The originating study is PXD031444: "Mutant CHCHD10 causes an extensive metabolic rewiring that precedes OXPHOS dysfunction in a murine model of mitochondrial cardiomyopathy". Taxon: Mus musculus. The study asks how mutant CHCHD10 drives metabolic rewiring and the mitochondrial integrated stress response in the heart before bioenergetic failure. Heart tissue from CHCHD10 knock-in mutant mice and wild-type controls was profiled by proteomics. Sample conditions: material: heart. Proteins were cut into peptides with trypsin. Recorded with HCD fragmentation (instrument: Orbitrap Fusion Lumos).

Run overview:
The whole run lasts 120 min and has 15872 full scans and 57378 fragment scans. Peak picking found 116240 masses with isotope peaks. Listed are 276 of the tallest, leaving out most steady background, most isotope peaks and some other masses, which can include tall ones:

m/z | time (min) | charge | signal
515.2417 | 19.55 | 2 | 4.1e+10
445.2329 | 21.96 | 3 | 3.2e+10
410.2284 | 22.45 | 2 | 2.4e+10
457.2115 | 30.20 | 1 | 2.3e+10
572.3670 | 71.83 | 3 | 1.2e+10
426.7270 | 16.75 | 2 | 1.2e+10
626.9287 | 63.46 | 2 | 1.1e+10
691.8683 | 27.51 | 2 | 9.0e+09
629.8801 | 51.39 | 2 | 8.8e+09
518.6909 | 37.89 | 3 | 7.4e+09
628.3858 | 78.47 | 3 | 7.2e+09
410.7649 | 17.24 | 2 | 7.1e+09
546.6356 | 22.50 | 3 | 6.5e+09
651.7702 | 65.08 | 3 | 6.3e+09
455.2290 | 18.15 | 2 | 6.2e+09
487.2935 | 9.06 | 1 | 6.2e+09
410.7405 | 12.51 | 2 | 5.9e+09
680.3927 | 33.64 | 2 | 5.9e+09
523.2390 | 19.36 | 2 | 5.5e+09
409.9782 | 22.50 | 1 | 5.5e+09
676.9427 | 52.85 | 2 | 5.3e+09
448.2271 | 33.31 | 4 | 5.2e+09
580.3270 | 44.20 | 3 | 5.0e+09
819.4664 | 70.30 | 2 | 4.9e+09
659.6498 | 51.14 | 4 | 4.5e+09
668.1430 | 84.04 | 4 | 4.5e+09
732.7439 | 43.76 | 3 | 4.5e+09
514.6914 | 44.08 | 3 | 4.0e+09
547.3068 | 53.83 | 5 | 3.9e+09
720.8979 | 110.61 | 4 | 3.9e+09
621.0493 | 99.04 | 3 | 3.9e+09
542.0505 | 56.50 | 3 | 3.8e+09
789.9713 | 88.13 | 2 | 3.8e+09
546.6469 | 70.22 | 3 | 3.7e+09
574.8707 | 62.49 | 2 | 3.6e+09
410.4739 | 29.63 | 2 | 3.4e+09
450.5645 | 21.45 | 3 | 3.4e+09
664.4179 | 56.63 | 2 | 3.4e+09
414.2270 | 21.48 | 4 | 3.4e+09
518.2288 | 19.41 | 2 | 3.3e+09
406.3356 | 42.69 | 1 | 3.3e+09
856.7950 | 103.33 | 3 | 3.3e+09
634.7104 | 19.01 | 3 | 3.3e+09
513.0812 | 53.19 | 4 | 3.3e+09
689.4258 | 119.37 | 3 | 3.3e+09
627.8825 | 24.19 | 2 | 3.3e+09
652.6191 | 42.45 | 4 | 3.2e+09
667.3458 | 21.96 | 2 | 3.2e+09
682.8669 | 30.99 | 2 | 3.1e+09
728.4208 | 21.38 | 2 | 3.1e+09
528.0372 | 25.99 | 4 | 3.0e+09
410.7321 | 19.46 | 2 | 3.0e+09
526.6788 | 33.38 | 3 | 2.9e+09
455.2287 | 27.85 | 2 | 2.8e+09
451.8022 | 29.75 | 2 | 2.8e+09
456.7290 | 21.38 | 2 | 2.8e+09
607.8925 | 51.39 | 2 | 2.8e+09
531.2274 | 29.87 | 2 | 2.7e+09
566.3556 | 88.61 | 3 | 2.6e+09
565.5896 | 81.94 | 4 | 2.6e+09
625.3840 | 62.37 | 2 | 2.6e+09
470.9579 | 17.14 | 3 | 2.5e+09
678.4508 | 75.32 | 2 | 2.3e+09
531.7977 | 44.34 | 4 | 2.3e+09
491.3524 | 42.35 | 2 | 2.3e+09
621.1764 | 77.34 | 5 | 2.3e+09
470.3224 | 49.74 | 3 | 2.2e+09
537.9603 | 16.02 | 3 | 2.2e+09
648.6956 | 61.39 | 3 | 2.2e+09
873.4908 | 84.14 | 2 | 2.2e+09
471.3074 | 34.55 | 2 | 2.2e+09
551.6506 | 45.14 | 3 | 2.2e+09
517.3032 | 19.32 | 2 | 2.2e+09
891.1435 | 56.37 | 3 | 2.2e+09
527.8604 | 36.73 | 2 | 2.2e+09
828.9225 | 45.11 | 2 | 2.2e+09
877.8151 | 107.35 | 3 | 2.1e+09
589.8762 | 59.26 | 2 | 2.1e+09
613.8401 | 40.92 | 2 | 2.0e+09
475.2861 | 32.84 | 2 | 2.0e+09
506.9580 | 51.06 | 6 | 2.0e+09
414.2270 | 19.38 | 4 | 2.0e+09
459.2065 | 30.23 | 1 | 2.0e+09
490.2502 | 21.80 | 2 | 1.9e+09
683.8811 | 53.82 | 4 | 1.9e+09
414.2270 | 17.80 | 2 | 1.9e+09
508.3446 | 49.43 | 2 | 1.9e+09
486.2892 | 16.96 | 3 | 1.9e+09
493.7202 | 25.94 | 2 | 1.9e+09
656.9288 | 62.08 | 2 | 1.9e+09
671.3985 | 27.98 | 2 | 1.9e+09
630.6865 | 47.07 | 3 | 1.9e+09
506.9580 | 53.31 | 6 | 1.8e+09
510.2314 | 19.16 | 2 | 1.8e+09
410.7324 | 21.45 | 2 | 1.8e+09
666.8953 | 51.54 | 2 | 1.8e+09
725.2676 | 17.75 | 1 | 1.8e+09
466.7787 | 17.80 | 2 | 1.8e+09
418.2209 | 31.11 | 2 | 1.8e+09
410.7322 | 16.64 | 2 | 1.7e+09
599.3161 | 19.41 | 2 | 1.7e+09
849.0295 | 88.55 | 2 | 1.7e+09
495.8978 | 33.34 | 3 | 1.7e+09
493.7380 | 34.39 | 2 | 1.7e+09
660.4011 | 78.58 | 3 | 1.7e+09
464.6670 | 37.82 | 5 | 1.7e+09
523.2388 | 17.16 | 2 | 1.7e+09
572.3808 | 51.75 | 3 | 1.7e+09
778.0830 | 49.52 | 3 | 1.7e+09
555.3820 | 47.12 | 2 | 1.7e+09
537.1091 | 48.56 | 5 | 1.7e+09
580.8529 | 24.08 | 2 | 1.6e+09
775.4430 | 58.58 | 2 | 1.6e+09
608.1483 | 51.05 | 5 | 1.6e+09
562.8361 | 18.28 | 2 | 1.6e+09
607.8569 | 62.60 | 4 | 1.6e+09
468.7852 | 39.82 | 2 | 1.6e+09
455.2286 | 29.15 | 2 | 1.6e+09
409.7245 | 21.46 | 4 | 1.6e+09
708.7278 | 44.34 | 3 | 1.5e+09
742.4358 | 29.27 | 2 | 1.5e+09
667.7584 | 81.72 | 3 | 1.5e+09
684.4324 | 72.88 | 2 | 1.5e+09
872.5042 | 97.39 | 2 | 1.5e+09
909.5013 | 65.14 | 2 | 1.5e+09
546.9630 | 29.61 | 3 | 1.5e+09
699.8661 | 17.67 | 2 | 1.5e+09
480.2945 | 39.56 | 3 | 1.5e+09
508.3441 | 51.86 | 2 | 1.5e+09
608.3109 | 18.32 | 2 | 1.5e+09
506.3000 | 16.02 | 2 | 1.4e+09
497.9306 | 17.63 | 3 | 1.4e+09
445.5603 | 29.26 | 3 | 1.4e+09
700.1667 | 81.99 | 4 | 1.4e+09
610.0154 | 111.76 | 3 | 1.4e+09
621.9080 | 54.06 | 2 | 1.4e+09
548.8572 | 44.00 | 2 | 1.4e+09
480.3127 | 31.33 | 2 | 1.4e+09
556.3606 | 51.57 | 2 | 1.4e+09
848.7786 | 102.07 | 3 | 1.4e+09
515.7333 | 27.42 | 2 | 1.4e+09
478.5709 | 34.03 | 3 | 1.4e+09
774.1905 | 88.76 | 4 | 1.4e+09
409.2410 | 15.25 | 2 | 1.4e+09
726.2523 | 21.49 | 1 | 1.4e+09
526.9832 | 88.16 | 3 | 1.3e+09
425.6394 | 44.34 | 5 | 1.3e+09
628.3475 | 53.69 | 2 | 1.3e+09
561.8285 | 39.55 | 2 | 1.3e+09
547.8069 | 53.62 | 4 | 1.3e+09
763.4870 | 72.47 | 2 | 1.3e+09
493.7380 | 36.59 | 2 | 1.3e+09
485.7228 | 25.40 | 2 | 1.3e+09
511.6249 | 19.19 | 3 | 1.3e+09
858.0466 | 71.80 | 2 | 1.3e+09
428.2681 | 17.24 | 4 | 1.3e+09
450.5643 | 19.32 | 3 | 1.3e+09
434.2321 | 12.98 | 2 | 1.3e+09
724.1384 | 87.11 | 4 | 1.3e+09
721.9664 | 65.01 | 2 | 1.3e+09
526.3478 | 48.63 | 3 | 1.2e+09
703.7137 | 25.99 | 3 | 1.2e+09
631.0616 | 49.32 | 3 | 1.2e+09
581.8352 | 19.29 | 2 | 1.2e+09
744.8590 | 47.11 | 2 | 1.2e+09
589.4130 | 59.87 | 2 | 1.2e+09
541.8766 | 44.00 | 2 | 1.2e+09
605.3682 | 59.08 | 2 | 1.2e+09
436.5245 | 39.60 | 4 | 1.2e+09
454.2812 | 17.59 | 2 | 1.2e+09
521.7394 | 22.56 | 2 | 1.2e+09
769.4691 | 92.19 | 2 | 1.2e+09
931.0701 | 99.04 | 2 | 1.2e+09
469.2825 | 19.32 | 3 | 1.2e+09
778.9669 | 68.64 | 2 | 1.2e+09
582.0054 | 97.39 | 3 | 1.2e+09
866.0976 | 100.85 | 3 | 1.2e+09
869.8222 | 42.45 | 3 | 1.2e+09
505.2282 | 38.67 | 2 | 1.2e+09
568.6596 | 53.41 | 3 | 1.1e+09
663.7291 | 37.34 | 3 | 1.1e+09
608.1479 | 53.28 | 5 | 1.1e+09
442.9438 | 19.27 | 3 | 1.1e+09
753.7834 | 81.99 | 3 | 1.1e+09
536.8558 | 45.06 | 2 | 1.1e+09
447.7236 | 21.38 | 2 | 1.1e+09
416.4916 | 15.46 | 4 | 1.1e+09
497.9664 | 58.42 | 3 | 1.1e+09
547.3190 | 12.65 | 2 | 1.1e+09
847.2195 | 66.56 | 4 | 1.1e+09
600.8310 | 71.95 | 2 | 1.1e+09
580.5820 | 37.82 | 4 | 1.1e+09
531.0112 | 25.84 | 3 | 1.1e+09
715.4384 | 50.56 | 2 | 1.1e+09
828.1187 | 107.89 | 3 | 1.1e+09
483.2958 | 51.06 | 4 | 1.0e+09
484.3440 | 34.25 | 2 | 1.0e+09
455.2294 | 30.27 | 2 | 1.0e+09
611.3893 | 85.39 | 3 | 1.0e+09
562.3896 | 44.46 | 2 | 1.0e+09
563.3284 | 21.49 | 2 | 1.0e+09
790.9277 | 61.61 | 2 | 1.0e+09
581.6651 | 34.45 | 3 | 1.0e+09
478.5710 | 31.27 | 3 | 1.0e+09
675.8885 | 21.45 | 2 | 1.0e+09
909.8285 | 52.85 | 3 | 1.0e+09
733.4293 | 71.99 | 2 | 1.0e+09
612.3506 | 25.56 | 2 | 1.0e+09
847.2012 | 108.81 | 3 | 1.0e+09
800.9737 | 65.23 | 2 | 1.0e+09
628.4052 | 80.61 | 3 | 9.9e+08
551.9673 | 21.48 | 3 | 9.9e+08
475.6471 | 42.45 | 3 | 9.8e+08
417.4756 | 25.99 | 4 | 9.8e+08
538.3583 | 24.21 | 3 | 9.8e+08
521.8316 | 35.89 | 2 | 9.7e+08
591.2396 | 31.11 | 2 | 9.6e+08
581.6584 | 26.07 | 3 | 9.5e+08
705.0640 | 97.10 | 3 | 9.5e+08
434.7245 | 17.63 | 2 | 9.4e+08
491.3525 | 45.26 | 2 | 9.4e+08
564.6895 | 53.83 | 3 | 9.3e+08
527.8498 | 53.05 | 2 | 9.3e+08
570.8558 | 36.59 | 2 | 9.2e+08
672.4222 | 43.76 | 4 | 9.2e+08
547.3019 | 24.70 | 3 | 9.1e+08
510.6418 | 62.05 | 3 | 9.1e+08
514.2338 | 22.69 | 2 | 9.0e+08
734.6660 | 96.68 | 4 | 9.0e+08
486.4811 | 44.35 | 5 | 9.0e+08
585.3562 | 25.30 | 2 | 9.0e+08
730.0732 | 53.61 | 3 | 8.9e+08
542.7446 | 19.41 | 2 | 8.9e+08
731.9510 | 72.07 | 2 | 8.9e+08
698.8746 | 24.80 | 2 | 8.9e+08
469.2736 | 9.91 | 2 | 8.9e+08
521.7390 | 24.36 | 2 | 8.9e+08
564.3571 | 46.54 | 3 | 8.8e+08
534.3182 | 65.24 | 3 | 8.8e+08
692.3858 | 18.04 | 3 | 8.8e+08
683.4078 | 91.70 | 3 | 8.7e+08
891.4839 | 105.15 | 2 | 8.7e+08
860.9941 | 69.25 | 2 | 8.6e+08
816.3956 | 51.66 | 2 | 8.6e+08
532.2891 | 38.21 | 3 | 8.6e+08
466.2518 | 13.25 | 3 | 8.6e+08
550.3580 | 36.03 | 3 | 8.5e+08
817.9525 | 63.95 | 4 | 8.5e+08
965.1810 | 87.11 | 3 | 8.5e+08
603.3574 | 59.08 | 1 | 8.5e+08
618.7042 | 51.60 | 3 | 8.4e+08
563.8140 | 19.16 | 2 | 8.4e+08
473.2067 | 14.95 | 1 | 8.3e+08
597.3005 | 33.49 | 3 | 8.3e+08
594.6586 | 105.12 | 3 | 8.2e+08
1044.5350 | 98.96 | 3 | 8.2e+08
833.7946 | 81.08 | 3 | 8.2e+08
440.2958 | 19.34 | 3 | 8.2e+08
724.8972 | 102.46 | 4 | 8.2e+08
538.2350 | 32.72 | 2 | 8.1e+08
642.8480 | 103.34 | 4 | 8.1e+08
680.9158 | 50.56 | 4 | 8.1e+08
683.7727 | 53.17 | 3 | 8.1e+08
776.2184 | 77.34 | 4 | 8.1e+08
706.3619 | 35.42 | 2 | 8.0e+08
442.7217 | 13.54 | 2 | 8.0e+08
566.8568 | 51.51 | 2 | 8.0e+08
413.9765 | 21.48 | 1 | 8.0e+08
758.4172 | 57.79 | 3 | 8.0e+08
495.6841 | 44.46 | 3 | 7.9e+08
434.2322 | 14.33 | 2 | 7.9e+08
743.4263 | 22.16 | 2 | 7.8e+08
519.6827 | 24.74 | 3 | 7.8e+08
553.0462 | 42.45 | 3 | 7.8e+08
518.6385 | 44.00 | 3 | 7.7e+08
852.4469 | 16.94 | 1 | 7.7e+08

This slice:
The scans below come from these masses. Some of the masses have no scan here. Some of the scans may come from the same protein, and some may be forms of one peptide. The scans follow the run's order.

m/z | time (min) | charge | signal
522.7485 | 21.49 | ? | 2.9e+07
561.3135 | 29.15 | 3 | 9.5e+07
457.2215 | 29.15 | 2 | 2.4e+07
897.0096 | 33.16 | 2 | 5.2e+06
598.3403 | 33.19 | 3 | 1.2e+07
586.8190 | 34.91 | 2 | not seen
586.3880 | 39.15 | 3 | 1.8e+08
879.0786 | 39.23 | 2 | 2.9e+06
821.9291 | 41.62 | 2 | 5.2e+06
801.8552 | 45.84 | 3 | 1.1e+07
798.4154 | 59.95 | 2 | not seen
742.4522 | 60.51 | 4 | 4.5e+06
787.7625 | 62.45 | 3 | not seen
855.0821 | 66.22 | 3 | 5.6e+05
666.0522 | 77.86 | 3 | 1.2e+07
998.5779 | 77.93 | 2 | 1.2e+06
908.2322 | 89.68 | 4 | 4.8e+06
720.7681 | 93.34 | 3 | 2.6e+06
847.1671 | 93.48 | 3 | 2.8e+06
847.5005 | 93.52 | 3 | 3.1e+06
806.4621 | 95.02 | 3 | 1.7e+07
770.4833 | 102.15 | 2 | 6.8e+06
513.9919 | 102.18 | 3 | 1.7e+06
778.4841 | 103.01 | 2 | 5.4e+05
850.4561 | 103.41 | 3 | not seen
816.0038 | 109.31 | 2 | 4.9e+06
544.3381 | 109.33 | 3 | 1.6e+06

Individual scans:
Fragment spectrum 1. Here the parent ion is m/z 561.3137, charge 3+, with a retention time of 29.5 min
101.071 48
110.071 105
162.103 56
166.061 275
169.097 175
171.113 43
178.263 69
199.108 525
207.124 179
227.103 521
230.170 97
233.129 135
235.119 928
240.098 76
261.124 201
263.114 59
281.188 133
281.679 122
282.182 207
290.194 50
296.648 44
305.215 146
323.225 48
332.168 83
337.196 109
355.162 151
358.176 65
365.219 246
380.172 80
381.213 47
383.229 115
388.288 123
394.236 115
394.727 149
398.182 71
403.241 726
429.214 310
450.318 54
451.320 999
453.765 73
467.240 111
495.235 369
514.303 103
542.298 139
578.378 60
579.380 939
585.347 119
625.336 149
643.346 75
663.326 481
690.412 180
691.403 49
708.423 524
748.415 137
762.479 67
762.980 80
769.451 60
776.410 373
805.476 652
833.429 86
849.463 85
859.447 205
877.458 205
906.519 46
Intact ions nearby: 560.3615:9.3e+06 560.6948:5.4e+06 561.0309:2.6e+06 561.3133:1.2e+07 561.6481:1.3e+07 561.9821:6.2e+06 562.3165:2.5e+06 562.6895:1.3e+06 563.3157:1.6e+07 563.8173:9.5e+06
Assigned peaks: y1 +K(tmtpro) = 451.320; y2 +Q = 579.380; y2^2+ = 290.194; y3 +E = 708.423; y4 +P = 805.476; y4^2+ = 403.241; y5 +T = 906.519; y5^2+ = 453.765; b2 +PH = 235.119; b4 +PY = 495.235; b5^2+ +P = 296.648; b6 +A = 663.326; b7 +L = 776.410; b8 +T = 877.458; y2-NH3^2+ = 281.679; y3-H2O = 690.412; y4-H2O^2+ = 394.236; y4-NH3^2+ = 394.727; y8-H2O^2+ = 585.347; b8-H2O = 859.447; a2 = 207.124; a4 = 467.240; a7 = 748.415; a8 = 849.463; internal PA = 169.097; internal TP-CO = 171.113; internal TP = 199.108; internal PE = 227.103; internal PY-CO = 233.129; internal PY = 261.124; internal PAL = 282.182; internal PEQ = 355.162; internal PYP = 358.176; internal PALT = 383.229; internal HPY = 398.182; internal PYPA = 429.214; internal PYPAL = 542.298; internal PYPALT = 643.346; immonium Q = 101.071; immonium H = 110.071; cleaved tag = 305.215
Potential peptides:
1) PHPYPALTPEQK(tmtpro) (99%)

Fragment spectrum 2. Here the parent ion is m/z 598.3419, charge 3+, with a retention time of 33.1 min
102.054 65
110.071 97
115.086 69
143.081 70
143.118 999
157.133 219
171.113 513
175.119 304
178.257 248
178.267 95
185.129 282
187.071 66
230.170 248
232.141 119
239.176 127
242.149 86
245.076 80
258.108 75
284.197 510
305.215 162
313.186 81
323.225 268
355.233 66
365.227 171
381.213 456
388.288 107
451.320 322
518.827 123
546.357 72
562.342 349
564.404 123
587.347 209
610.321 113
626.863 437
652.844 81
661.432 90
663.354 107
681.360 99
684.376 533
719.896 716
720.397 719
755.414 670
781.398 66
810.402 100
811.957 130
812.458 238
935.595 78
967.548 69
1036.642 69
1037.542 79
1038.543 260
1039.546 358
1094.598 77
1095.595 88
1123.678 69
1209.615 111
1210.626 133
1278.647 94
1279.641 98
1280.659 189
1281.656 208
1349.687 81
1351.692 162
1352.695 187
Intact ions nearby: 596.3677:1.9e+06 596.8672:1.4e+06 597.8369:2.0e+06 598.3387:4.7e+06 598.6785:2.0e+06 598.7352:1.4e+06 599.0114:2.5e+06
Assigned peaks: y1 +R = 175.119; y6 = 935.595; y7 +T = 1036.642; y7^2+ = 518.827; y8 +S = 1123.678; y8^2+ = 562.342; y9^2+ +E = 626.863; y10^2+ +D = 684.376; y11^2+ +A = 719.896; y12^2+ +A = 755.414; y13^2+ +L = 811.957; b2 +GI = 171.113; b3 +L = 284.197; b4 +A = 355.233; y3-NH3 = 661.432; a2 = 143.118; internal AA-CO = 115.086; internal AA = 143.081; internal LA-CO = 157.133; internal LA = 185.129; internal AD = 187.071; internal DE = 245.076; internal AAD = 258.108; immonium E = 102.054; cleaved tag = 305.215; y11^2+ isotope = 720.397; y13^2+ isotope = 812.458
Potential peptides:
1) GILAADESTGSIAK(tmtpro)R (99%)

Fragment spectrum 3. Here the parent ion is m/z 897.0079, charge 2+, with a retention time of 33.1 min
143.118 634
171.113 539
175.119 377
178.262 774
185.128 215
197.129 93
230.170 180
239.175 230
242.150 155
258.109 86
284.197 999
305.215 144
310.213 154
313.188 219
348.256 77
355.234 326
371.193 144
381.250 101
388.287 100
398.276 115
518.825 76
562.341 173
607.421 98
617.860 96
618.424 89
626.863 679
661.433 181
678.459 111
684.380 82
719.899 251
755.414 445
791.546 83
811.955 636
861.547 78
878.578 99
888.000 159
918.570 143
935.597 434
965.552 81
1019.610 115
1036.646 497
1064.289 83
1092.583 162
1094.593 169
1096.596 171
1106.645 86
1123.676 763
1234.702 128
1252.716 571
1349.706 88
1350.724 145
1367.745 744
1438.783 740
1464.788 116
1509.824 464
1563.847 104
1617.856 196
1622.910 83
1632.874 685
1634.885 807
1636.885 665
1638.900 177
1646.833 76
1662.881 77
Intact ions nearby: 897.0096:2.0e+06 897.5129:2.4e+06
The same neutral mass as scan 2, at another charge and at about the same time. The peaks in common include scan 2's y7^2+, y8, y8^2+, y9^2+, y10^2+, y11^2+, y12^2+ and y13^2+.
Assigned peaks: y1 +R = 175.119; y2 +K(tmtpro) = 607.421; y3 +A = 678.459; y4 +I = 791.546; y5 +S = 878.578; y6 +G = 935.597; y7 +T = 1036.646; y7^2+ = 518.825; y8 +S = 1123.676; y8^2+ = 562.341; y9 +E = 1252.716; y9^2+ = 626.863; y10 +D = 1367.745; y10^2+ = 684.380; y11 +A = 1438.783; y11^2+ = 719.899; y12 +A = 1509.824; y12^2+ = 755.414; y13 +L = 1622.910; y13^2+ = 811.955; b2 +GI = 171.113; b3 +L = 284.197; b4 +A = 355.234; y3-NH3 = 661.433; y5-NH3 = 861.547; y6-NH3 = 918.570; y7-NH3 = 1019.610; y8-NH3 = 1106.645; y9-H2O = 1234.702; y9-H2O^2+ = 617.860; y10-NH3 = 1350.724; a2 = 143.118; p-H2O^2+ = 888.000; internal LA = 185.128; internal AAD = 258.109; internal LAAD = 371.193; cleaved tag = 305.215
Potential peptides:
1) GILAADESTGSIAK(tmtpro)R (99%)

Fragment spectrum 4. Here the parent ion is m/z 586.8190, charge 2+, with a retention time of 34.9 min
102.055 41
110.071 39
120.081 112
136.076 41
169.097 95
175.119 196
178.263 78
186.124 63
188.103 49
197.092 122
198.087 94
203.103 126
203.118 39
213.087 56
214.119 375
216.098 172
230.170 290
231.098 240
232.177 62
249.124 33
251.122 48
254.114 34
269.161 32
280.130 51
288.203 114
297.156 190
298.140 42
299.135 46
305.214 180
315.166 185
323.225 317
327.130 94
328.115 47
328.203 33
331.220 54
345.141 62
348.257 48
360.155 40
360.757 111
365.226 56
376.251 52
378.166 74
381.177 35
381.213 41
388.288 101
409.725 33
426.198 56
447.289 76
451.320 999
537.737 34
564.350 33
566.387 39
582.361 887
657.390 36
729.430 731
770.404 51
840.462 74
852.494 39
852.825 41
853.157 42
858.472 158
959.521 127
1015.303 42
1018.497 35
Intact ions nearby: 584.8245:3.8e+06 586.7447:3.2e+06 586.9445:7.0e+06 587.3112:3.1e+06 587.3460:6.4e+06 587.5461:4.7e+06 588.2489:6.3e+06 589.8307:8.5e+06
Assigned peaks: y1 +K(tmtpro) = 451.320; y2 +M = 582.361; y3 +F = 729.430; y4 +E = 858.472; y5 +T = 959.521; b2 +VN = 214.119; b3 +T = 315.166; y2-H2O = 564.350; y4-H2O = 840.462; b2-NH3 = 197.092; b3-H2O = 297.156; b3-NH3 = 298.140; b4-H2O = 426.198; a2 = 186.124; internal NT-CO = 188.103; internal NT-H2O = 198.087; internal TE-CO = 203.103; internal TE-H2O = 213.087; internal NT = 216.098; internal TE = 231.098; internal NTE-H2O = 327.130; internal NTE = 345.141; internal TEF-H2O = 360.155; internal TEF = 378.166; immonium E = 102.055; immonium F = 120.081; cleaved tag = 305.214
Potential peptides:
1) VNTEFMK(tmtpro) (99%)

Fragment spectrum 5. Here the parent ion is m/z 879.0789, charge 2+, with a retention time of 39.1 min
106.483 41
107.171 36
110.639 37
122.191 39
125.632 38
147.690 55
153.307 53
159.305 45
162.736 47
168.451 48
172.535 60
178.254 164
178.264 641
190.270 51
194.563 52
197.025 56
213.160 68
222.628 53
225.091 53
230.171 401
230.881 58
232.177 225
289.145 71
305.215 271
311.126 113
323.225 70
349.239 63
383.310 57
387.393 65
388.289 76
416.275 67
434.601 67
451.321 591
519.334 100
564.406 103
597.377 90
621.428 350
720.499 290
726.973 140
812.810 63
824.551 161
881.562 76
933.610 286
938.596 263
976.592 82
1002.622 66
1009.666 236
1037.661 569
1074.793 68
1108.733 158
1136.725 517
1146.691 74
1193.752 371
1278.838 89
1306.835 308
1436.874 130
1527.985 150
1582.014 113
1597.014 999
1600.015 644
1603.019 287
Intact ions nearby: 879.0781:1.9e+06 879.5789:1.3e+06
Assigned peaks: y1 +K(tmtpro) = 451.321; y2 +I = 564.406; y3 +G = 621.428; y4 +V = 720.499; y7 +GGV = 933.610; b2 +(tmtpro)-SK(tmtpro) = 824.551; b3 +G = 881.562; b4 +G = 938.596; b5 +V = 1037.661; b5^2+ = 519.334; b6 +V = 1136.725; b7 +G = 1193.752; b7^2+ = 597.377; b8 +I = 1306.835; a5 = 1009.666; a6 = 1108.733; a8 = 1278.838; cleaved tag = 305.215
Potential peptides:
1) (tmtpro)-SK(tmtpro)GGVVGIK(tmtpro) (99%)

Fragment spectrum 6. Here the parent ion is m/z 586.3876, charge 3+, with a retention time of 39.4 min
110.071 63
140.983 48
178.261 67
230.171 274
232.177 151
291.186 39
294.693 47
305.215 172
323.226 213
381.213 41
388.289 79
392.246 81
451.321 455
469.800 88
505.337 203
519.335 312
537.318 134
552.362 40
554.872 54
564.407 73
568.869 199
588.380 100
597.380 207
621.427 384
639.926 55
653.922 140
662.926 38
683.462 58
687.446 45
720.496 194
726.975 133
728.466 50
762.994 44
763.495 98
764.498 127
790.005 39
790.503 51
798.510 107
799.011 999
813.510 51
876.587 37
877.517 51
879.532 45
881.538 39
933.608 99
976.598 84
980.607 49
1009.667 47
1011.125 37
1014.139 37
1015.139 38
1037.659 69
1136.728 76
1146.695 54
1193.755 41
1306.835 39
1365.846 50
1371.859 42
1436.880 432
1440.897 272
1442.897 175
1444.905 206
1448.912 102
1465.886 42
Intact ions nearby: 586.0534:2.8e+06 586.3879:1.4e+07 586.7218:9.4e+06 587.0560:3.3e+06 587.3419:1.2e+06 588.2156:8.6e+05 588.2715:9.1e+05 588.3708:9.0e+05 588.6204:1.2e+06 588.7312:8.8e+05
Same neutral mass as scan 5, in a different charge state and at about the same time. The peaks in common include scan 5's b7, b7^2+, b8, y1, y2, y3, y4 and y7.
Assigned peaks: y1 +K(tmtpro) = 451.321; y2 +I = 564.407; y3 +G = 621.427; y4 +V = 720.496; y6 +GV = 876.587; y7 +G = 933.608; y8^2+ +K(tmtpro) = 683.462; b1 +(tmtpro)-S = 392.246; b4^2+ +K(tmtpro)GG = 469.800; b5 +V = 1037.659; b5^2+ = 519.335; b6 +V = 1136.728; b6^2+ = 568.869; b7 +G = 1193.755; b7^2+ = 597.380; b8 +I = 1306.835; b8^2+ = 653.922; b7-H2O^2+ = 588.380; a5 = 1009.667; cleaved tag = 305.215
Potential peptides:
1) (tmtpro)-SK(tmtpro)GGVVGIK(tmtpro) (99%)

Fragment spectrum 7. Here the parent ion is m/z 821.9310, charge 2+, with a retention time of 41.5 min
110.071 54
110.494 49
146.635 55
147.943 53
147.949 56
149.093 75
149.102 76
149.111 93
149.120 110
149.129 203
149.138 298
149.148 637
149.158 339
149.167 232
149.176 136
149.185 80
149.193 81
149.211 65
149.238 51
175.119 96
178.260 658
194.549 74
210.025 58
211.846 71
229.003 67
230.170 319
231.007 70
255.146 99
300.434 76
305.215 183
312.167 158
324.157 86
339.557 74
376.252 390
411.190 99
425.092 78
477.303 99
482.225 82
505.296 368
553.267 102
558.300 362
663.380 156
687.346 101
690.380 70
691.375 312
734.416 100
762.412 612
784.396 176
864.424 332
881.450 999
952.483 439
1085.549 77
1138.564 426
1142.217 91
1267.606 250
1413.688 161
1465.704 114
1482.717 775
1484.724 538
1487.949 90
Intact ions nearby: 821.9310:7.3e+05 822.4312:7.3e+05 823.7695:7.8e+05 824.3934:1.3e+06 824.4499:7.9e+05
Assigned peaks: y1 +R = 175.119; y6 = 558.300; y7 +E = 687.346; y8 +P = 784.396; y9 +P = 881.450; y10 +A = 952.483; y11 +W = 1138.564; y12 +E = 1267.606; b1 +(tmtpro)-A = 376.252; b2 +E = 505.296; b3 +W = 691.375; b4 +A = 762.412; y2-NH3 = 255.146; y3-NH3 = 312.167; y9-NH3 = 864.424; a2 = 477.303; a3 = 663.380; a4 = 734.416; internal PPE = 324.157; internal PPES = 411.190; internal PPESA = 482.225; internal PPESAA = 553.267; cleaved tag = 305.215
Potential peptides:
1) (tmtpro)-AEWAPPESAAGPR (99%)

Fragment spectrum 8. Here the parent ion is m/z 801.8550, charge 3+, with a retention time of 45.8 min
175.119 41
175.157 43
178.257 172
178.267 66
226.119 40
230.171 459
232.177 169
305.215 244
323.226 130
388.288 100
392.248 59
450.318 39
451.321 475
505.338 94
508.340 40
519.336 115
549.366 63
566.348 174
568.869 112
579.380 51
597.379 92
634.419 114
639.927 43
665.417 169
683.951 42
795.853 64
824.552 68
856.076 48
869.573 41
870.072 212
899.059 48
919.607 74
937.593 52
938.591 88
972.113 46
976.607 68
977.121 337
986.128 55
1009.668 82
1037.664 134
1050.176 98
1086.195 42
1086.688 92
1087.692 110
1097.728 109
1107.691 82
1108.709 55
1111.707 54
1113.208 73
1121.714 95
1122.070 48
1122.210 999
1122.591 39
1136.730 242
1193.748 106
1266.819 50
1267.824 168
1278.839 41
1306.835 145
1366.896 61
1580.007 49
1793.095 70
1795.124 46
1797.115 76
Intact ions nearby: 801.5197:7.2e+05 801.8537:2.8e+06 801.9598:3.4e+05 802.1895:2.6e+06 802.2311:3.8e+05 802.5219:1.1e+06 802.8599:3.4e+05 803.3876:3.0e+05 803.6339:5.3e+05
Relative to scan 5, this peptide measures about 646.40 Da heavier. Recurring here: scan 5's b4, b5, b5^2+, b6, b7, b7^2+, b8 and y1. Moved by the same mass: scan 5's y3 to 1267.824 (y6 here), y4 to 1366.896 (y7 here), y7 to 1580.007 (y10 here).
Assigned peaks: y1 +K(tmtpro) = 451.321; y2 +D = 566.348; y3 +V = 665.417; y4 +K(tmtpro) = 1097.728; y4^2+ = 549.366; y6 +GI = 1267.824; y6^2+ = 634.419; y7 +V = 1366.896; y7^2+ = 683.951; y10 +GGV = 1580.007; b1 +(tmtpro)-S = 392.248; b2 +K(tmtpro) = 824.552; b4 +GG = 938.591; b5 +V = 1037.664; b5^2+ = 519.336; b6 +V = 1136.730; b6^2+ = 568.869; b7 +G = 1193.748; b7^2+ = 597.379; b8 +I = 1306.835; b9^2+ +K(tmtpro) = 870.072; b10^2+ +V = 919.607; b11^2+ +D = 977.121; a5 = 1009.668; a8 = 1278.839; p-H2O^3+ = 795.853; cleaved tag = 305.215
Potential peptides:
1) (tmtpro)-SK(tmtpro)GGVVGIK(tmtpro)VDK(tmtpro) (99%)

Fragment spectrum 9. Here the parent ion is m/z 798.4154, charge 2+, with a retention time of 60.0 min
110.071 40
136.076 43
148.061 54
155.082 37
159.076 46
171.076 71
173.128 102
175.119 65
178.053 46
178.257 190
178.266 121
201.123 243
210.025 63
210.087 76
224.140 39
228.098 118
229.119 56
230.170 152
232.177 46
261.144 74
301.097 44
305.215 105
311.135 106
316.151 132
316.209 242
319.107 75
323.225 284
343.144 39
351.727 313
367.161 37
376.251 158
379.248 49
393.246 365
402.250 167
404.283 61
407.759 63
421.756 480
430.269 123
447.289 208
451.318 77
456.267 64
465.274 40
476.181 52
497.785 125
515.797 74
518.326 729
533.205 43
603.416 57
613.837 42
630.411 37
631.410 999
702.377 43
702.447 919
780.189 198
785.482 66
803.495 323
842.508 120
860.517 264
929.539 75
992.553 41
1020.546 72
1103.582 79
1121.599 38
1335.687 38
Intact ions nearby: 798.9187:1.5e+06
Assigned peaks: y1 +E = 148.061; y2 +I = 261.144; b1 +(tmtpro)-A = 376.251; b2 +A = 447.289; b3 +A = 518.326; b4 +L = 631.410; b5 +A = 702.447; b6 +T = 803.495; b7 +G = 860.517; b8 +C(cam) = 1020.546; b9 +T = 1121.599; b11 +VD = 1335.687; b6-H2O = 785.482; b7-H2O = 842.508; b9-H2O = 1103.582; a4 = 603.416; a8 = 992.553; internal TG = 159.076; internal TV-CO = 173.128; internal TV = 201.123; internal DI = 229.119; internal TGC(cam)-H2O = 301.097; internal TVD = 316.151; internal TGC(cam) = 319.107; internal C(cam)TVD = 476.181; cleaved tag = 305.215
Potential peptides:
1) (tmtpro)-AAALATGC(cam)TVDIE (99%)

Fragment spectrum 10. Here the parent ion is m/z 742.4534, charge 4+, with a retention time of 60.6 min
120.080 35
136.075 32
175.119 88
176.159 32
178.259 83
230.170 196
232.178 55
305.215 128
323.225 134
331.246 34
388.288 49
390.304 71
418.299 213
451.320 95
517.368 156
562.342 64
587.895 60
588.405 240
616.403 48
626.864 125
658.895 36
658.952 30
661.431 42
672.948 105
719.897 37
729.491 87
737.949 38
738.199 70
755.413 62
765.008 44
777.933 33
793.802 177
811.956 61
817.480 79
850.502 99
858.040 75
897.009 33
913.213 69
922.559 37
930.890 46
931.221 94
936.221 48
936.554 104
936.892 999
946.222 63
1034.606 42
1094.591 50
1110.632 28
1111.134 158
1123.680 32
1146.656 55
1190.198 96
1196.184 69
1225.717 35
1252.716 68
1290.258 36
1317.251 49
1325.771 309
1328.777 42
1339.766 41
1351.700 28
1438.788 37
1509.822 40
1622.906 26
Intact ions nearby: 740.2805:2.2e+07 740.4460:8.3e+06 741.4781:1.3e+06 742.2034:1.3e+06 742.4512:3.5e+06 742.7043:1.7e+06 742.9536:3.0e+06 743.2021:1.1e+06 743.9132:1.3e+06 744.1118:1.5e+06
Compared with scan 2, the neutral mass is about 1173.78 Da heavier. The peaks in common include that scan's y1, y8, y8^2+, y9^2+, y11^2+, y12^2+ and y13^2+.
Assigned peaks: y1 +R = 175.119; y8 = 1123.680; y8^2+ = 562.342; y9 +E = 1252.716; y9^2+ = 626.864; y11 +AD = 1438.788; y11^2+ = 719.897; y12 +A = 1509.822; y12^2+ = 755.413; y13 +L = 1622.906; y13^2+ = 811.956; y15^2+ +GI = 897.009; y18^2+ +PGK(tmtpro) = 1190.198; y18^3+ = 793.802; y19^2+ +A = 1225.717; y19^3+ = 817.480; y20^3+ +V = 850.502; b1 +(tmtpro)-I = 418.299; b2 +V = 517.368; b3 +A = 588.405; b6^2+ +PGK(tmtpro) = 587.895; b7^2+ +G = 616.403; b8^2+ +I = 672.948; b9^2+ +L = 729.491; b10^2+ +A = 765.008; b12^2+ +AD = 858.040; b13^2+ +E = 922.559; y3-NH3 = 661.431; a1 = 390.304; p-H2O^4+ = 737.949; p-NH3^4+ = 738.199; cleaved tag = 305.215
Potential peptides:
1) (tmtpro)-IVAPGK(tmtpro)GILAADESTGSIAK(tmtpro)R (99%)

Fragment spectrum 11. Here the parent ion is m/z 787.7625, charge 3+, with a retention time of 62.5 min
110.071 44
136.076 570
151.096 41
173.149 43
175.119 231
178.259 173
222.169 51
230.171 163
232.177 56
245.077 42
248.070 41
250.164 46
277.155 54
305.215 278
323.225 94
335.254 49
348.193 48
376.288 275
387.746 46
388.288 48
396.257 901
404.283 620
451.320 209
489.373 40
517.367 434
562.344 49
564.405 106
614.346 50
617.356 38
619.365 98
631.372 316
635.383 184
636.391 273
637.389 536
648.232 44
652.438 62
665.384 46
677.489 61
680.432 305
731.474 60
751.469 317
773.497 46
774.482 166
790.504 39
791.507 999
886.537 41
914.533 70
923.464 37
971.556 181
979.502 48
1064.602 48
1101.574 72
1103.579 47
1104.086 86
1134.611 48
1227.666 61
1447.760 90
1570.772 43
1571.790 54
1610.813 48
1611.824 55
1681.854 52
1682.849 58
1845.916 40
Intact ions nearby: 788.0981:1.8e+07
Assigned peaks: y1 +R = 175.119; y4 +PSK(tmtpro) = 791.507; y4^2+ = 396.257; y7 +TGD = 1064.602; y8 +Y = 1227.666; y10 +GY = 1447.760; y11 +Y = 1610.813; y12 +A = 1681.854; y14^2+ +LY = 979.502; b1 +(tmtpro)-V = 404.283; b2 +L = 517.367; b3 +Y = 680.432; b4 +A = 751.469; b5 +Y = 914.533; b6 +G = 971.556; b7 +Y = 1134.611; b11 = 1570.772; y4-H2O = 773.497; y4-NH3 = 774.482; y4-NH3^2+ = 387.746; a1 = 376.288; a2 = 489.373; a3 = 652.438; a5 = 886.537; internal LY = 277.155; internal LYA = 348.193; immonium Y = 136.076; cleaved tag = 305.215; y11 isotope = 1611.824; y12 isotope = 1682.849
Potential peptides:
1) (tmtpro)-VLYAYGYYTGDPSK(tmtpro)R (99%)

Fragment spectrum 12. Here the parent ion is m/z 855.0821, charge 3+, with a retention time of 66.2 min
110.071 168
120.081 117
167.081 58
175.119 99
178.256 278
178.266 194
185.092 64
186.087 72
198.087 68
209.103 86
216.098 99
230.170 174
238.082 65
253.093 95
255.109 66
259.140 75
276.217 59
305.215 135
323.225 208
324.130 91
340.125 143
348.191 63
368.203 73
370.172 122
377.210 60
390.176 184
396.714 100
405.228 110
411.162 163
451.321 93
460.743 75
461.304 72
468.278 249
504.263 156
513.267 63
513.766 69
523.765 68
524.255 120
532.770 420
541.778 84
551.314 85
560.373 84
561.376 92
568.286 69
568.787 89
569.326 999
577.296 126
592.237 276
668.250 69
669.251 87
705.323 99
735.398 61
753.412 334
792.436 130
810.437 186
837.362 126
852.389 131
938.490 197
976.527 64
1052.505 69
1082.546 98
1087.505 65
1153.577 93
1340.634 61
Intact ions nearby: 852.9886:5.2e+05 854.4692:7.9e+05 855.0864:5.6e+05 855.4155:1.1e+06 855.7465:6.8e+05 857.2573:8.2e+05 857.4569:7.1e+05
Assigned peaks: y3 +HAY = 390.176; y5 +SN(deam) = 592.237; y6 +I = 705.323; y7 +F = 852.389; y9 +SL = 1052.505; b1 +(tmtpro)-Y = 468.278; b2 +T = 569.326; b4 +PS = 753.412; b5 +G = 810.437; b6 +Q = 938.490; b8 +SG = 1082.546; b9 +A = 1153.577; b2-H2O = 551.314; b4-H2O = 735.398; internal PS-H2O = 167.081; internal PS = 185.092; internal GQ = 186.087; internal QS-H2O = 198.087; internal HA = 209.103; internal QS = 216.098; internal N(deam)H = 253.093; internal N(deam)HA = 324.130; internal SN(deam)H = 340.125; internal SLF = 348.191; internal PSGQ = 370.172; internal SN(deam)HA = 411.162; immonium H = 110.071; immonium F = 120.081; cleaved tag = 305.215
Potential peptides:
1) (tmtpro)-YTPSGQSGAAASESLFISN(deam)HAY (98%)

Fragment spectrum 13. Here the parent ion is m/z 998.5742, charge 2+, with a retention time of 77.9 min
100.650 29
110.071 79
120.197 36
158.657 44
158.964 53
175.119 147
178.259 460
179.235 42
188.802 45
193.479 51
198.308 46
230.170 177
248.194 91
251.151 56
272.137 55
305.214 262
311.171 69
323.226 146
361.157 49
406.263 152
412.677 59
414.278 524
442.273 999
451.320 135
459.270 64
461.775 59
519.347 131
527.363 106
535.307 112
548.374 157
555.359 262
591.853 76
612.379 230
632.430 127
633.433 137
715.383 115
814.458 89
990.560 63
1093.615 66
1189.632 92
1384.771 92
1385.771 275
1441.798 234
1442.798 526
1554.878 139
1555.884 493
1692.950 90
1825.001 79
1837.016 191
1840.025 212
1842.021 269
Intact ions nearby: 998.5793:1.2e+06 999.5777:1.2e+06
Assigned peaks: y1 +R = 175.119; y4 +GIN = 459.270; y7 +NAA = 715.383; y8 +V = 814.458; y13 = 1384.771; y14 +G = 1441.798; y15 +L = 1554.878; b1 +(tmtpro)-H = 442.273; b2 +L = 555.359; b3 +G = 612.379; b8^2+ = 591.853; y2-NH3 = 272.137; a1 = 414.278; a2 = 527.363; internal PVN = 311.171; immonium H = 110.071; cleaved tag = 305.214
Potential peptides:
1) (tmtpro)-HLGPVNFLVNAAGINR (90%)

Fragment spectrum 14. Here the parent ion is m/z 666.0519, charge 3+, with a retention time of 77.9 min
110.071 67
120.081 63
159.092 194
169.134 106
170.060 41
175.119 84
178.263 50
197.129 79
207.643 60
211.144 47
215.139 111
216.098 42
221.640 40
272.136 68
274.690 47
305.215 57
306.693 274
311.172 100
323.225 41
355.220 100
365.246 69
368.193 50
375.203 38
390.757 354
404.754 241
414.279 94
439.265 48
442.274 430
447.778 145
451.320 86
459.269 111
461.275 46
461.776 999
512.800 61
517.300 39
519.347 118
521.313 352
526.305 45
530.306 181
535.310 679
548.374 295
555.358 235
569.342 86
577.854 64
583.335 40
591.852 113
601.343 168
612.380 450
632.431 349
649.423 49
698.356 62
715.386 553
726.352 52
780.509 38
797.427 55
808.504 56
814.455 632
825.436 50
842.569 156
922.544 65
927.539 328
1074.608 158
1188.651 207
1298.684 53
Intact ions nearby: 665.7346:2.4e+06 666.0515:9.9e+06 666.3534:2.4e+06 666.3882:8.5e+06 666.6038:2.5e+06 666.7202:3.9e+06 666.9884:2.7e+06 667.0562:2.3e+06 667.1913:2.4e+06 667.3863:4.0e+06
Same neutral mass as scan 13, in a different charge state and at about the same time. Recurring here: scan 13's b1, b2, b3, b8^2+, y1, y4, y7 and y8.
Assigned peaks: y1 +R = 175.119; y4 +GIN = 459.269; y5 +A = 530.306; y6 +A = 601.343; y7 +N = 715.386; y8 +V = 814.455; y9 +L = 927.539; y10 +F = 1074.608; y11 +N = 1188.651; b1 +(tmtpro)-H = 442.274; b1^2+ = 221.640; b2 +L = 555.358; b3 +G = 612.380; b3^2+ = 306.693; b4^2+ +P = 355.220; b5 +V = 808.504; b5^2+ = 404.754; b6 +N = 922.544; b6^2+ = 461.776; b7^2+ +F = 535.310; b8^2+ +L = 591.852; y2-NH3 = 272.136; y7-NH3 = 698.356; y8-NH3 = 797.427; b7-H2O^2+ = 526.305; b8-NH3^2+ = 583.335; a1 = 414.279; a5 = 780.509; internal PV-CO = 169.134; internal PV = 197.129; internal PVN = 311.172; internal GPVN = 368.193; internal NFL = 375.203; immonium H = 110.071; immonium F = 120.081; cleaved tag = 305.215
Potential peptides:
1) (tmtpro)-HLGPVNFLVNAAGINR (99%)

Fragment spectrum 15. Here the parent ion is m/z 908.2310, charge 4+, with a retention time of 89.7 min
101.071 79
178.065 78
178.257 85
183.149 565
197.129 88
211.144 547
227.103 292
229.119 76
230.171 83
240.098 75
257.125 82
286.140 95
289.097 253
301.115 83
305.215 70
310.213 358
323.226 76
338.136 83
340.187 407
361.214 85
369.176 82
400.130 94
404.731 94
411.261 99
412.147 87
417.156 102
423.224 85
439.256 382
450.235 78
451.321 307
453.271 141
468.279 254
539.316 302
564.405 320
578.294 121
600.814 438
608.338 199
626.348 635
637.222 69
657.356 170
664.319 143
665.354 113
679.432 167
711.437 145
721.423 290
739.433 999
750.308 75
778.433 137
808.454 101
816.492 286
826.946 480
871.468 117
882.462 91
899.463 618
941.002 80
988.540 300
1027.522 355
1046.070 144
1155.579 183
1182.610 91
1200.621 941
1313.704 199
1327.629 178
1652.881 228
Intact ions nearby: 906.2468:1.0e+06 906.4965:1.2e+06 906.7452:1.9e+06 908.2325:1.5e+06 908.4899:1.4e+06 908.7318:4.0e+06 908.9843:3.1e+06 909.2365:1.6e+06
Assigned peaks: y1 +K(tmtpro) = 451.321; y2 +L = 564.405; y3 +D = 679.432; y4 +H = 816.492; y6 +GD = 988.540; y8 +PD = 1200.621; y8^2+ = 600.814; y9 +L = 1313.704; y9^2+ = 657.356; y12 +PEI = 1652.881; y12^2+ = 826.946; y14^2+ +VE = 941.002; y16^2+ +PI = 1046.070; b1 +(tmtpro)-Y = 468.279; b2 +A = 539.316; b3 +S = 626.348; b4 +I = 739.433; b5 +C(cam) = 899.463; b6 +Q = 1027.522; b7 +Q = 1155.579; b9 +N(deam)G = 1327.629; y8-H2O = 1182.610; y13-H2O^2+ = 882.462; b3-H2O = 608.338; b4-H2O = 721.423; a4 = 711.437; a5 = 871.468; internal PI-CO = 183.149; internal VP = 197.129; internal PI = 211.144; internal EP = 227.103; internal VE = 229.119; internal QQ = 257.125; internal N(deam)GI = 286.140; internal C(cam)Q = 289.097; internal QN(deam)G = 301.115; internal IVP = 310.213; internal PEI = 340.187; internal C(cam)QQ = 417.156; internal PIVE = 439.256; internal PEIL = 453.271; internal PDGDHD = 637.222; internal PIVEPE = 665.354; immonium Q = 101.071; cleaved tag = 305.215
Potential peptides:
1) (tmtpro)-YASIC(cam)QQN(deam)GIVPIVEPEILPDGDHDLK(tmtpro) (95%)

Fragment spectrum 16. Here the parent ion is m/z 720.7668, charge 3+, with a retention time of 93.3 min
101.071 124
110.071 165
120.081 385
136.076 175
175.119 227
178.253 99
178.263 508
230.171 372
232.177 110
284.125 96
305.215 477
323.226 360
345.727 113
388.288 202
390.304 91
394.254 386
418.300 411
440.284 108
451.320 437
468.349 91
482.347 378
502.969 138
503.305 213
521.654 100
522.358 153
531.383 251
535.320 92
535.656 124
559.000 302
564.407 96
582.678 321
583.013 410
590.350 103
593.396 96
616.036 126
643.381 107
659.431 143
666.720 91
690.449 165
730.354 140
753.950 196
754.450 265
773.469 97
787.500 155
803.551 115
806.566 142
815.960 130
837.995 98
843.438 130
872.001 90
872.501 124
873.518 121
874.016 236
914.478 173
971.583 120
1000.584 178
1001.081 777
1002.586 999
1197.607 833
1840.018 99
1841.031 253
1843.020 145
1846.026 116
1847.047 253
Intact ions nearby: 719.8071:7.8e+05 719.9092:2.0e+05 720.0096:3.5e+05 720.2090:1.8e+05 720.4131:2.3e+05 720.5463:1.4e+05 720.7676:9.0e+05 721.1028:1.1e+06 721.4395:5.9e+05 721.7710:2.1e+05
Assigned peaks: y1 +R = 175.119; y6 = 730.354; y7 +L = 843.438; y8 +A = 914.478; y10 +PW = 1197.607; y12^2+ +LK(tmtpro) = 872.001; b1 +(tmtpro)-L = 418.300; b2 +L = 531.383; b3^2+ +K(tmtpro) = 482.347; b6^2+ +PWA = 659.431; b4-NH3^2+ = 522.358; a1 = 390.304; immonium F = 120.081; immonium Y = 136.076; cleaved tag = 305.215; y12^2+ isotope = 872.501
Potential peptides:
1) (tmtpro)-LLK(tmtpro)PWALTFSYGR (99%)

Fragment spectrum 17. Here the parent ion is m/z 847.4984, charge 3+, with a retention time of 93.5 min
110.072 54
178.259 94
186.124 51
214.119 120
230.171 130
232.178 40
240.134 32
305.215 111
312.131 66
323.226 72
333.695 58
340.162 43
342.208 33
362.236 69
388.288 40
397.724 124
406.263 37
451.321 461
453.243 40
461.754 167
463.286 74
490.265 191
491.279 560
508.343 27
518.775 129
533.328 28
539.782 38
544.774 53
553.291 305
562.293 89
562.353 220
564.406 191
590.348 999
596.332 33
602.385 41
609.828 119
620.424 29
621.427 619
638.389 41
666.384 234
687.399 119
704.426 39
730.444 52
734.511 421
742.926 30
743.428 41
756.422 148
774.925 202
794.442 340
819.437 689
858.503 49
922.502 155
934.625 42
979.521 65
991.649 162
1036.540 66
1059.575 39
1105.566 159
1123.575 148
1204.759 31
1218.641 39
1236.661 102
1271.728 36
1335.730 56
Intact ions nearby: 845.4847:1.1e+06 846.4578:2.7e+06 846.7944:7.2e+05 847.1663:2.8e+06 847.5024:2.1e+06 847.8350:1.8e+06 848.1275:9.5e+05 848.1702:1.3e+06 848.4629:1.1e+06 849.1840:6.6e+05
Assigned peaks: y1 +K(tmtpro) = 451.321; y2 +L = 564.406; y3 +G = 621.427; y4 +I = 734.511; y6 +SI = 934.625; y7 +G = 991.649; y9 +NV = 1204.759; b1 +(tmtpro)-T = 406.263; b3 +M(ox)I = 666.384; b4 +Q = 794.442; b5 +Q = 922.502; b6 +G = 979.521; b7 +G = 1036.540; b8 +S = 1123.575; b9 +I = 1236.661; b10 +V = 1335.730; b3-CH4SO = 602.385; b4-CH4SO = 730.444; b5-CH4SO = 858.503; b8-CH4SO = 1059.575; b8-H2O = 1105.566; b9-H2O = 1218.641; b10-CH4SO = 1271.728; a3 = 638.389; internal VN-CO = 186.124; internal VN = 214.119; cleaved tag = 305.215
Potential peptides:
1) (tmtpro)-TM(ox)IQQGGSIVNVGSIIGLK(tmtpro) at M+1 (99%)

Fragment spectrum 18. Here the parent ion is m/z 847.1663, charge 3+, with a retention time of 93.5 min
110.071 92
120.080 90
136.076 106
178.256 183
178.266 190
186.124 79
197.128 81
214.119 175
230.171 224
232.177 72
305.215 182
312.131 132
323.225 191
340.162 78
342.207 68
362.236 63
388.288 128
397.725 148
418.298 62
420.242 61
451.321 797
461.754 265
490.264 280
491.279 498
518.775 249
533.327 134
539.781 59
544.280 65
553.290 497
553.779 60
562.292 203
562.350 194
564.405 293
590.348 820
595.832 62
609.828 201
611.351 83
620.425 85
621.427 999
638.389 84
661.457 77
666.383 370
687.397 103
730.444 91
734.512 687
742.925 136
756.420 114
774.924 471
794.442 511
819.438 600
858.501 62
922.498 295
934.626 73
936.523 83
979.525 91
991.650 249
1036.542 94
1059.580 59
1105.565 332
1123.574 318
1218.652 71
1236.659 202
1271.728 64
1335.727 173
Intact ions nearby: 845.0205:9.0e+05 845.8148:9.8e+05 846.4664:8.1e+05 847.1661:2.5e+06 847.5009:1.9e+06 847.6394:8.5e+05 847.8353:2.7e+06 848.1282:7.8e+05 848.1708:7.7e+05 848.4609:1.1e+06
Assigned peaks: y1 +K(tmtpro) = 451.321; y2 +L = 564.405; y3 +G = 621.427; y4 +I = 734.512; y6 +SI = 934.626; y7 +G = 991.650; b3 +(tmtpro)-TM(ox)I = 666.383; b4 +Q = 794.442; b5 +Q = 922.498; b6 +G = 979.525; b7 +G = 1036.542; b8 +S = 1123.574; b9 +I = 1236.659; b10 +V = 1335.727; b4-CH4SO = 730.444; b5-CH4SO = 858.501; b8-CH4SO = 1059.580; b8-H2O = 1105.565; b9-H2O = 1218.652; b10-CH4SO = 1271.728; a3 = 638.389; internal VN-CO = 186.124; internal VN = 214.119; cleaved tag = 305.215
Potential peptides:
1) (tmtpro)-TM(ox)IQQGGSIVNVGSIIGLK(tmtpro) (99%)

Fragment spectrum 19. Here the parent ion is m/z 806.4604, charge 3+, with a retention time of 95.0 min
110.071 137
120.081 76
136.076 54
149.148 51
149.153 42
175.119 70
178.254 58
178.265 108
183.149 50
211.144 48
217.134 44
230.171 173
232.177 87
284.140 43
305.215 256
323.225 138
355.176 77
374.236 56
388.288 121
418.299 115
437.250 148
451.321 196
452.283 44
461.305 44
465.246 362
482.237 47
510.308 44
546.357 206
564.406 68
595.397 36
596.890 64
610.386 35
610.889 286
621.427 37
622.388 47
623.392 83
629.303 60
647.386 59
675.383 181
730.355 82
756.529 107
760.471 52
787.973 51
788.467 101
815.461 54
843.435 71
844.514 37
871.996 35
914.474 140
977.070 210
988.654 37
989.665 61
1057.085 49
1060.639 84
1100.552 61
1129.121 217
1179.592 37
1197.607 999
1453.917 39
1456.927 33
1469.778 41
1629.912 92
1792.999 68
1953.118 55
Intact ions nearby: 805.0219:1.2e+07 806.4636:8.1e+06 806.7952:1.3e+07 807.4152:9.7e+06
Compared with scan 16, this peptide measures about 257.08 Da heavier. Recurring here: that scan's y1, y6, y7, y8, y10 and y12^2+. Shifted by that mass, divided by the ion's charge: that scan's b1 to 675.383 (b3 here), b2 to 788.467 (b4 here), b3^2+ to 610.889 (b5^2+ here), b6^2+ to 787.973 (b8^2+ here).
Assigned peaks: y1 +R = 175.119; y4 +SYG = 482.237; y5 +F = 629.303; y6 +T = 730.355; y7 +L = 843.435; y8 +A = 914.474; y9 +W = 1100.552; y10 +P = 1197.607; y11 +K(tmtpro) = 1629.912; y11^2+ = 815.461; y12^2+ +L = 871.996; y14 +PL = 1953.118; y14^2+ = 977.070; b1 +(tmtpro)-C(cam) = 465.246; b3 +PL = 675.383; b4 +L = 788.467; b5^2+ +K(tmtpro) = 610.889; b8^2+ +PWA = 787.973; b9^2+ +L = 844.514; y10-H2O = 1179.592; a1 = 437.250; a3 = 647.386; a4 = 760.471; internal PL-CO = 183.149; internal PL = 211.144; internal PW = 284.140; internal PWA = 355.176; internal PLLK(tmtpro) = 756.529; immonium F = 120.081; immonium Y = 136.076; cleaved tag = 305.215
Potential peptides:
1) (tmtpro)-C(cam)PLLK(tmtpro)PWALTFSYGR (99%)

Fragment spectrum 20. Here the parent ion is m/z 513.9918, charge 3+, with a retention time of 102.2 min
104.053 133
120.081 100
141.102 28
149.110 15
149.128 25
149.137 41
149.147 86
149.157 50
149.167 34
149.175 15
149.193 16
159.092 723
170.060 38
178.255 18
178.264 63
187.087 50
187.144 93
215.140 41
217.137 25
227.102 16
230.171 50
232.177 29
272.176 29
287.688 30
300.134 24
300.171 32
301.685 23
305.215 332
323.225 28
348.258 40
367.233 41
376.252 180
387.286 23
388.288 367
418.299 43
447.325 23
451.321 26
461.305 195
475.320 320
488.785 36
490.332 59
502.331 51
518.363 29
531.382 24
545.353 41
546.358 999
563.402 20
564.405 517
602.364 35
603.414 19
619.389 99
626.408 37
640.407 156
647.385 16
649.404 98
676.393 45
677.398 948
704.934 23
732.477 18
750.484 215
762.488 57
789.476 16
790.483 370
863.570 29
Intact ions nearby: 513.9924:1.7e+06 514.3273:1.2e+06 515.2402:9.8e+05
Assigned peaks: y2 +K(tmtpro)L = 564.405; y3 +W = 750.484; y4 +L = 863.570; b1 +(tmtpro)-A = 376.252; b2 +V = 475.320; b3 +A = 546.358; b4 +M = 677.398; b5 +L = 790.483; b7^2+ +WK(tmtpro) = 704.934; y3-H2O = 732.477; y3-NH3^2+ = 367.233; a1 = 348.258; a2 = 447.325; a3 = 518.363; a4 = 649.404; a5 = 762.488; internal LW-CO = 272.176; internal LW = 300.171; internal WK(tmtpro) = 619.389; immonium M = 104.053; immonium W = 159.092; cleaved tag = 305.215
Potential peptides:
1) (tmtpro)-AVAMLWK(tmtpro)L (99%)

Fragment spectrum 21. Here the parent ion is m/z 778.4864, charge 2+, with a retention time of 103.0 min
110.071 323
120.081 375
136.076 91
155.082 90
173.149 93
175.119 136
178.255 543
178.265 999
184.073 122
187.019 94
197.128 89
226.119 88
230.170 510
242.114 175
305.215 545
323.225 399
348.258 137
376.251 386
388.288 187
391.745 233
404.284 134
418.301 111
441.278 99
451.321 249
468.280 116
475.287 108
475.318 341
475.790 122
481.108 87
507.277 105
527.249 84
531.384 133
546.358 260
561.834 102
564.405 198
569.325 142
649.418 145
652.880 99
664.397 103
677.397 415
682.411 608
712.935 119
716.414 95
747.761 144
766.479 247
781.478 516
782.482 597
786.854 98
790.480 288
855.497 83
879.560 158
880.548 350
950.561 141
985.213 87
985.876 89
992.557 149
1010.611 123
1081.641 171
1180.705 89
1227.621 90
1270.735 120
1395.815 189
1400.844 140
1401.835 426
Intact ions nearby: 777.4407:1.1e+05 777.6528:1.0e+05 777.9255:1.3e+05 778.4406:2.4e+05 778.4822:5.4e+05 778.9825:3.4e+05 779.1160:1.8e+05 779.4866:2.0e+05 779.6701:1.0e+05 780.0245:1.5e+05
Compared with scan 20, the neutral mass is about 16.00 Da heavier. The peaks in common include scan 20's b1, b2, b3, b4, b5 and y2. Moved by the same mass, divided by the ion's charge: that scan's b7^2+ to 712.935, y3 to 766.479, y4 to 879.560.
Assigned peaks: y2 +K(tmtpro)L = 564.405; y3 +W(ox) = 766.479; y4 +L = 879.560; y5 +M = 1010.611; y6 +A = 1081.641; y7 +V = 1180.705; b1 +(tmtpro)-A = 376.251; b2 +V = 475.318; b3 +A = 546.358; b4 +M = 677.397; b5 +L = 790.480; b6 +W(ox) = 992.557; b7^2+ +K(tmtpro) = 712.935; a1 = 348.258; cleaved tag = 305.215
Potential peptides:
1) (tmtpro)-AVAMLW(ox)K(tmtpro)L (90%)

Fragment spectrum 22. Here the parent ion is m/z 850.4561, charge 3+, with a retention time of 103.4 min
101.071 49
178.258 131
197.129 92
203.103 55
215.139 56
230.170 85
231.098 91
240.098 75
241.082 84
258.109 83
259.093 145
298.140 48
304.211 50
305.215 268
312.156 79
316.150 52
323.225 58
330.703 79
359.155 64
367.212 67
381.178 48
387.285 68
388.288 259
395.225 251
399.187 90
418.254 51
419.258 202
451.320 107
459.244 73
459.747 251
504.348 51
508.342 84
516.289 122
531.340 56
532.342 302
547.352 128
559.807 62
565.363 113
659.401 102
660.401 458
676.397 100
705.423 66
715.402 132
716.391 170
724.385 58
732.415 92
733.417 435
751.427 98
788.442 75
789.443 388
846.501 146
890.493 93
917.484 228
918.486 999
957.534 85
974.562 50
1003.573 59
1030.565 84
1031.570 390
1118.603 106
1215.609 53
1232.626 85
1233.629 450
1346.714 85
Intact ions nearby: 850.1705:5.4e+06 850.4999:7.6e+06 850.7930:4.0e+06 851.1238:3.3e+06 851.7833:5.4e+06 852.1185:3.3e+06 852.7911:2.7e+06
Assigned peaks: none made
Potential peptides: no peptide assigned

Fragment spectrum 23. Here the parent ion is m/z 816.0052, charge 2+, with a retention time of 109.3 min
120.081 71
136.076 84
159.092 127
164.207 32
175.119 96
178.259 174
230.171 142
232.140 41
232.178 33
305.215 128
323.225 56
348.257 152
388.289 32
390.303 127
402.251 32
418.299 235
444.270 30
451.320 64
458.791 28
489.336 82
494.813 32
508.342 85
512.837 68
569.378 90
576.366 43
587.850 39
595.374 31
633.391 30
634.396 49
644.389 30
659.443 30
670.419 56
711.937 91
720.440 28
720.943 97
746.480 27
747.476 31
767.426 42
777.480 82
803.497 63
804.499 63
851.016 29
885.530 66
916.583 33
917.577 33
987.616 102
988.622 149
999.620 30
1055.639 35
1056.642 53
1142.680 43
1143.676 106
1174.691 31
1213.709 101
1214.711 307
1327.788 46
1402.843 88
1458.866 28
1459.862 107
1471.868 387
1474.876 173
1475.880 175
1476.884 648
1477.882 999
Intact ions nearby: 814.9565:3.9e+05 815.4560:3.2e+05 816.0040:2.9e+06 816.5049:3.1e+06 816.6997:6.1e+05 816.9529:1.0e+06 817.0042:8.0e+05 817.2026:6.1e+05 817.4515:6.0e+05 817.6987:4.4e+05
Assigned peaks: y1 +R = 175.119; y2 +G = 232.140; y5 +WII = 644.389; y8 +GLA = 885.530; y10 +GL = 1055.639; y11 +S = 1142.680; y12 +A = 1213.709; b1 +(tmtpro)-I = 418.299; b2 +A = 489.336; b3 +S = 576.366; b4 +G = 633.391; b5 +L = 746.480; b6 +G = 803.497; b7 +L = 916.583; b8 +A = 987.616; a1 = 390.303; immonium W = 159.092; cleaved tag = 305.215; b6 isotope = 804.499
Potential peptides:
1) (tmtpro)-IASGLGLAWIIGR (99%)

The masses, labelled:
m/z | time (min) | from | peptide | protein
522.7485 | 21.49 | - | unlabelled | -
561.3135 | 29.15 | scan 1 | PHPYPALTPEQK(tmtpro) | Aldoa
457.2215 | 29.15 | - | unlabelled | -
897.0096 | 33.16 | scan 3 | GILAADESTGSIAK(tmtpro)R | Aldoa
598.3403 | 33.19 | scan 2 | GILAADESTGSIAK(tmtpro)R | Aldoa
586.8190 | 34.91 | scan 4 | VNTEFMK(tmtpro) | Tpp1
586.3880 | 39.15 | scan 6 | (tmtpro)-SK(tmtpro)GGVVGIK(tmtpro) | Aldoa
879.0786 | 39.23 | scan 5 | (tmtpro)-SK(tmtpro)GGVVGIK(tmtpro) | Aldoa
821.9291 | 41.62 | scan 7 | (tmtpro)-AEWAPPESAAGPR | Pm20d2
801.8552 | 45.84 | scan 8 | (tmtpro)-SK(tmtpro)GGVVGIK(tmtpro)VDK(tmtpro) | Aldoa
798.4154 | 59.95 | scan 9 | (tmtpro)-AAALATGC(cam)TVDIE | Pm20d2
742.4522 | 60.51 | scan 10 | (tmtpro)-IVAPGK(tmtpro)GILAADESTGSIAK(tmtpro)R | Aldoa
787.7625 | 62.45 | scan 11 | (tmtpro)-VLYAYGYYTGDPSK(tmtpro)R | Mgst3
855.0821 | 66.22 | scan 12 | (tmtpro)-YTPSGQSGAAASESLFISN(deam)HAY | Aldoa
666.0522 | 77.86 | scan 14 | (tmtpro)-HLGPVNFLVNAAGINR | Cbr4
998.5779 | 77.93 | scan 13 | (tmtpro)-HLGPVNFLVNAAGINR | Cbr4
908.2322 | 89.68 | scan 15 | (tmtpro)-YASIC(cam)QQN(deam)GIVPIVEPEILPDGDHDLK(tmtpro) | Aldoa (or a close relative)
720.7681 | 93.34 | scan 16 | (tmtpro)-LLK(tmtpro)PWALTFSYGR | Aldoa
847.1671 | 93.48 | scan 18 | (tmtpro)-TM(ox)IQQGGSIVNVGSIIGLK(tmtpro) | Cbr4
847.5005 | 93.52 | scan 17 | (tmtpro)-TM(ox)IQQGGSIVNVGSIIGLK(tmtpro) at M+1 | Cbr4
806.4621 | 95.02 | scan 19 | (tmtpro)-C(cam)PLLK(tmtpro)PWALTFSYGR | Aldoa
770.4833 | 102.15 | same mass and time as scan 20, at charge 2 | (tmtpro)-AVAMLWK(tmtpro)L | Sdhd
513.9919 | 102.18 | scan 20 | (tmtpro)-AVAMLWK(tmtpro)L | Sdhd
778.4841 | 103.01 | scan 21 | (tmtpro)-AVAMLW(ox)K(tmtpro)L | Sdhd
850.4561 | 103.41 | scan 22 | unlabelled | -
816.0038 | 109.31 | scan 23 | (tmtpro)-IASGLGLAWIIGR | Mgst3
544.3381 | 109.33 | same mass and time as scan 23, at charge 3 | (tmtpro)-IASGLGLAWIIGR | Mgst3

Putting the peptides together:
- Scans 1, 2, 3, 5, 6, 8, 10, 12, 15, 16 and 19: 9 peptides of Fructose-bisphosphate aldolase A (Aldoa, P05064). These scans cover residues 2-13, 23-43, 100-111, 174-200, 290-304 and 343-364 of its 364 residues. 1 of the peptides could also come from a close relative.
- Scans 7 and 9: 2 peptides of Xaa-Arg dipeptidase (Pm20d2, A3KG59). These scans cover residues 88-100 and 291-303 of its 431 residues.
- Scans 11 and 23: 2 peptides of Glutathione S-transferase 3, mitochondrial (Mgst3, Q9CPU4). These scans cover residues 85-112 of its 153 residues.
- Scans 13, 14, 17 and 18: 2 peptides of 3-oxoacyl-[acyl-carrier-protein] reductase (Cbr4, Q91VT4). These scans cover residues 73-88 and 121-139 of its 236 residues.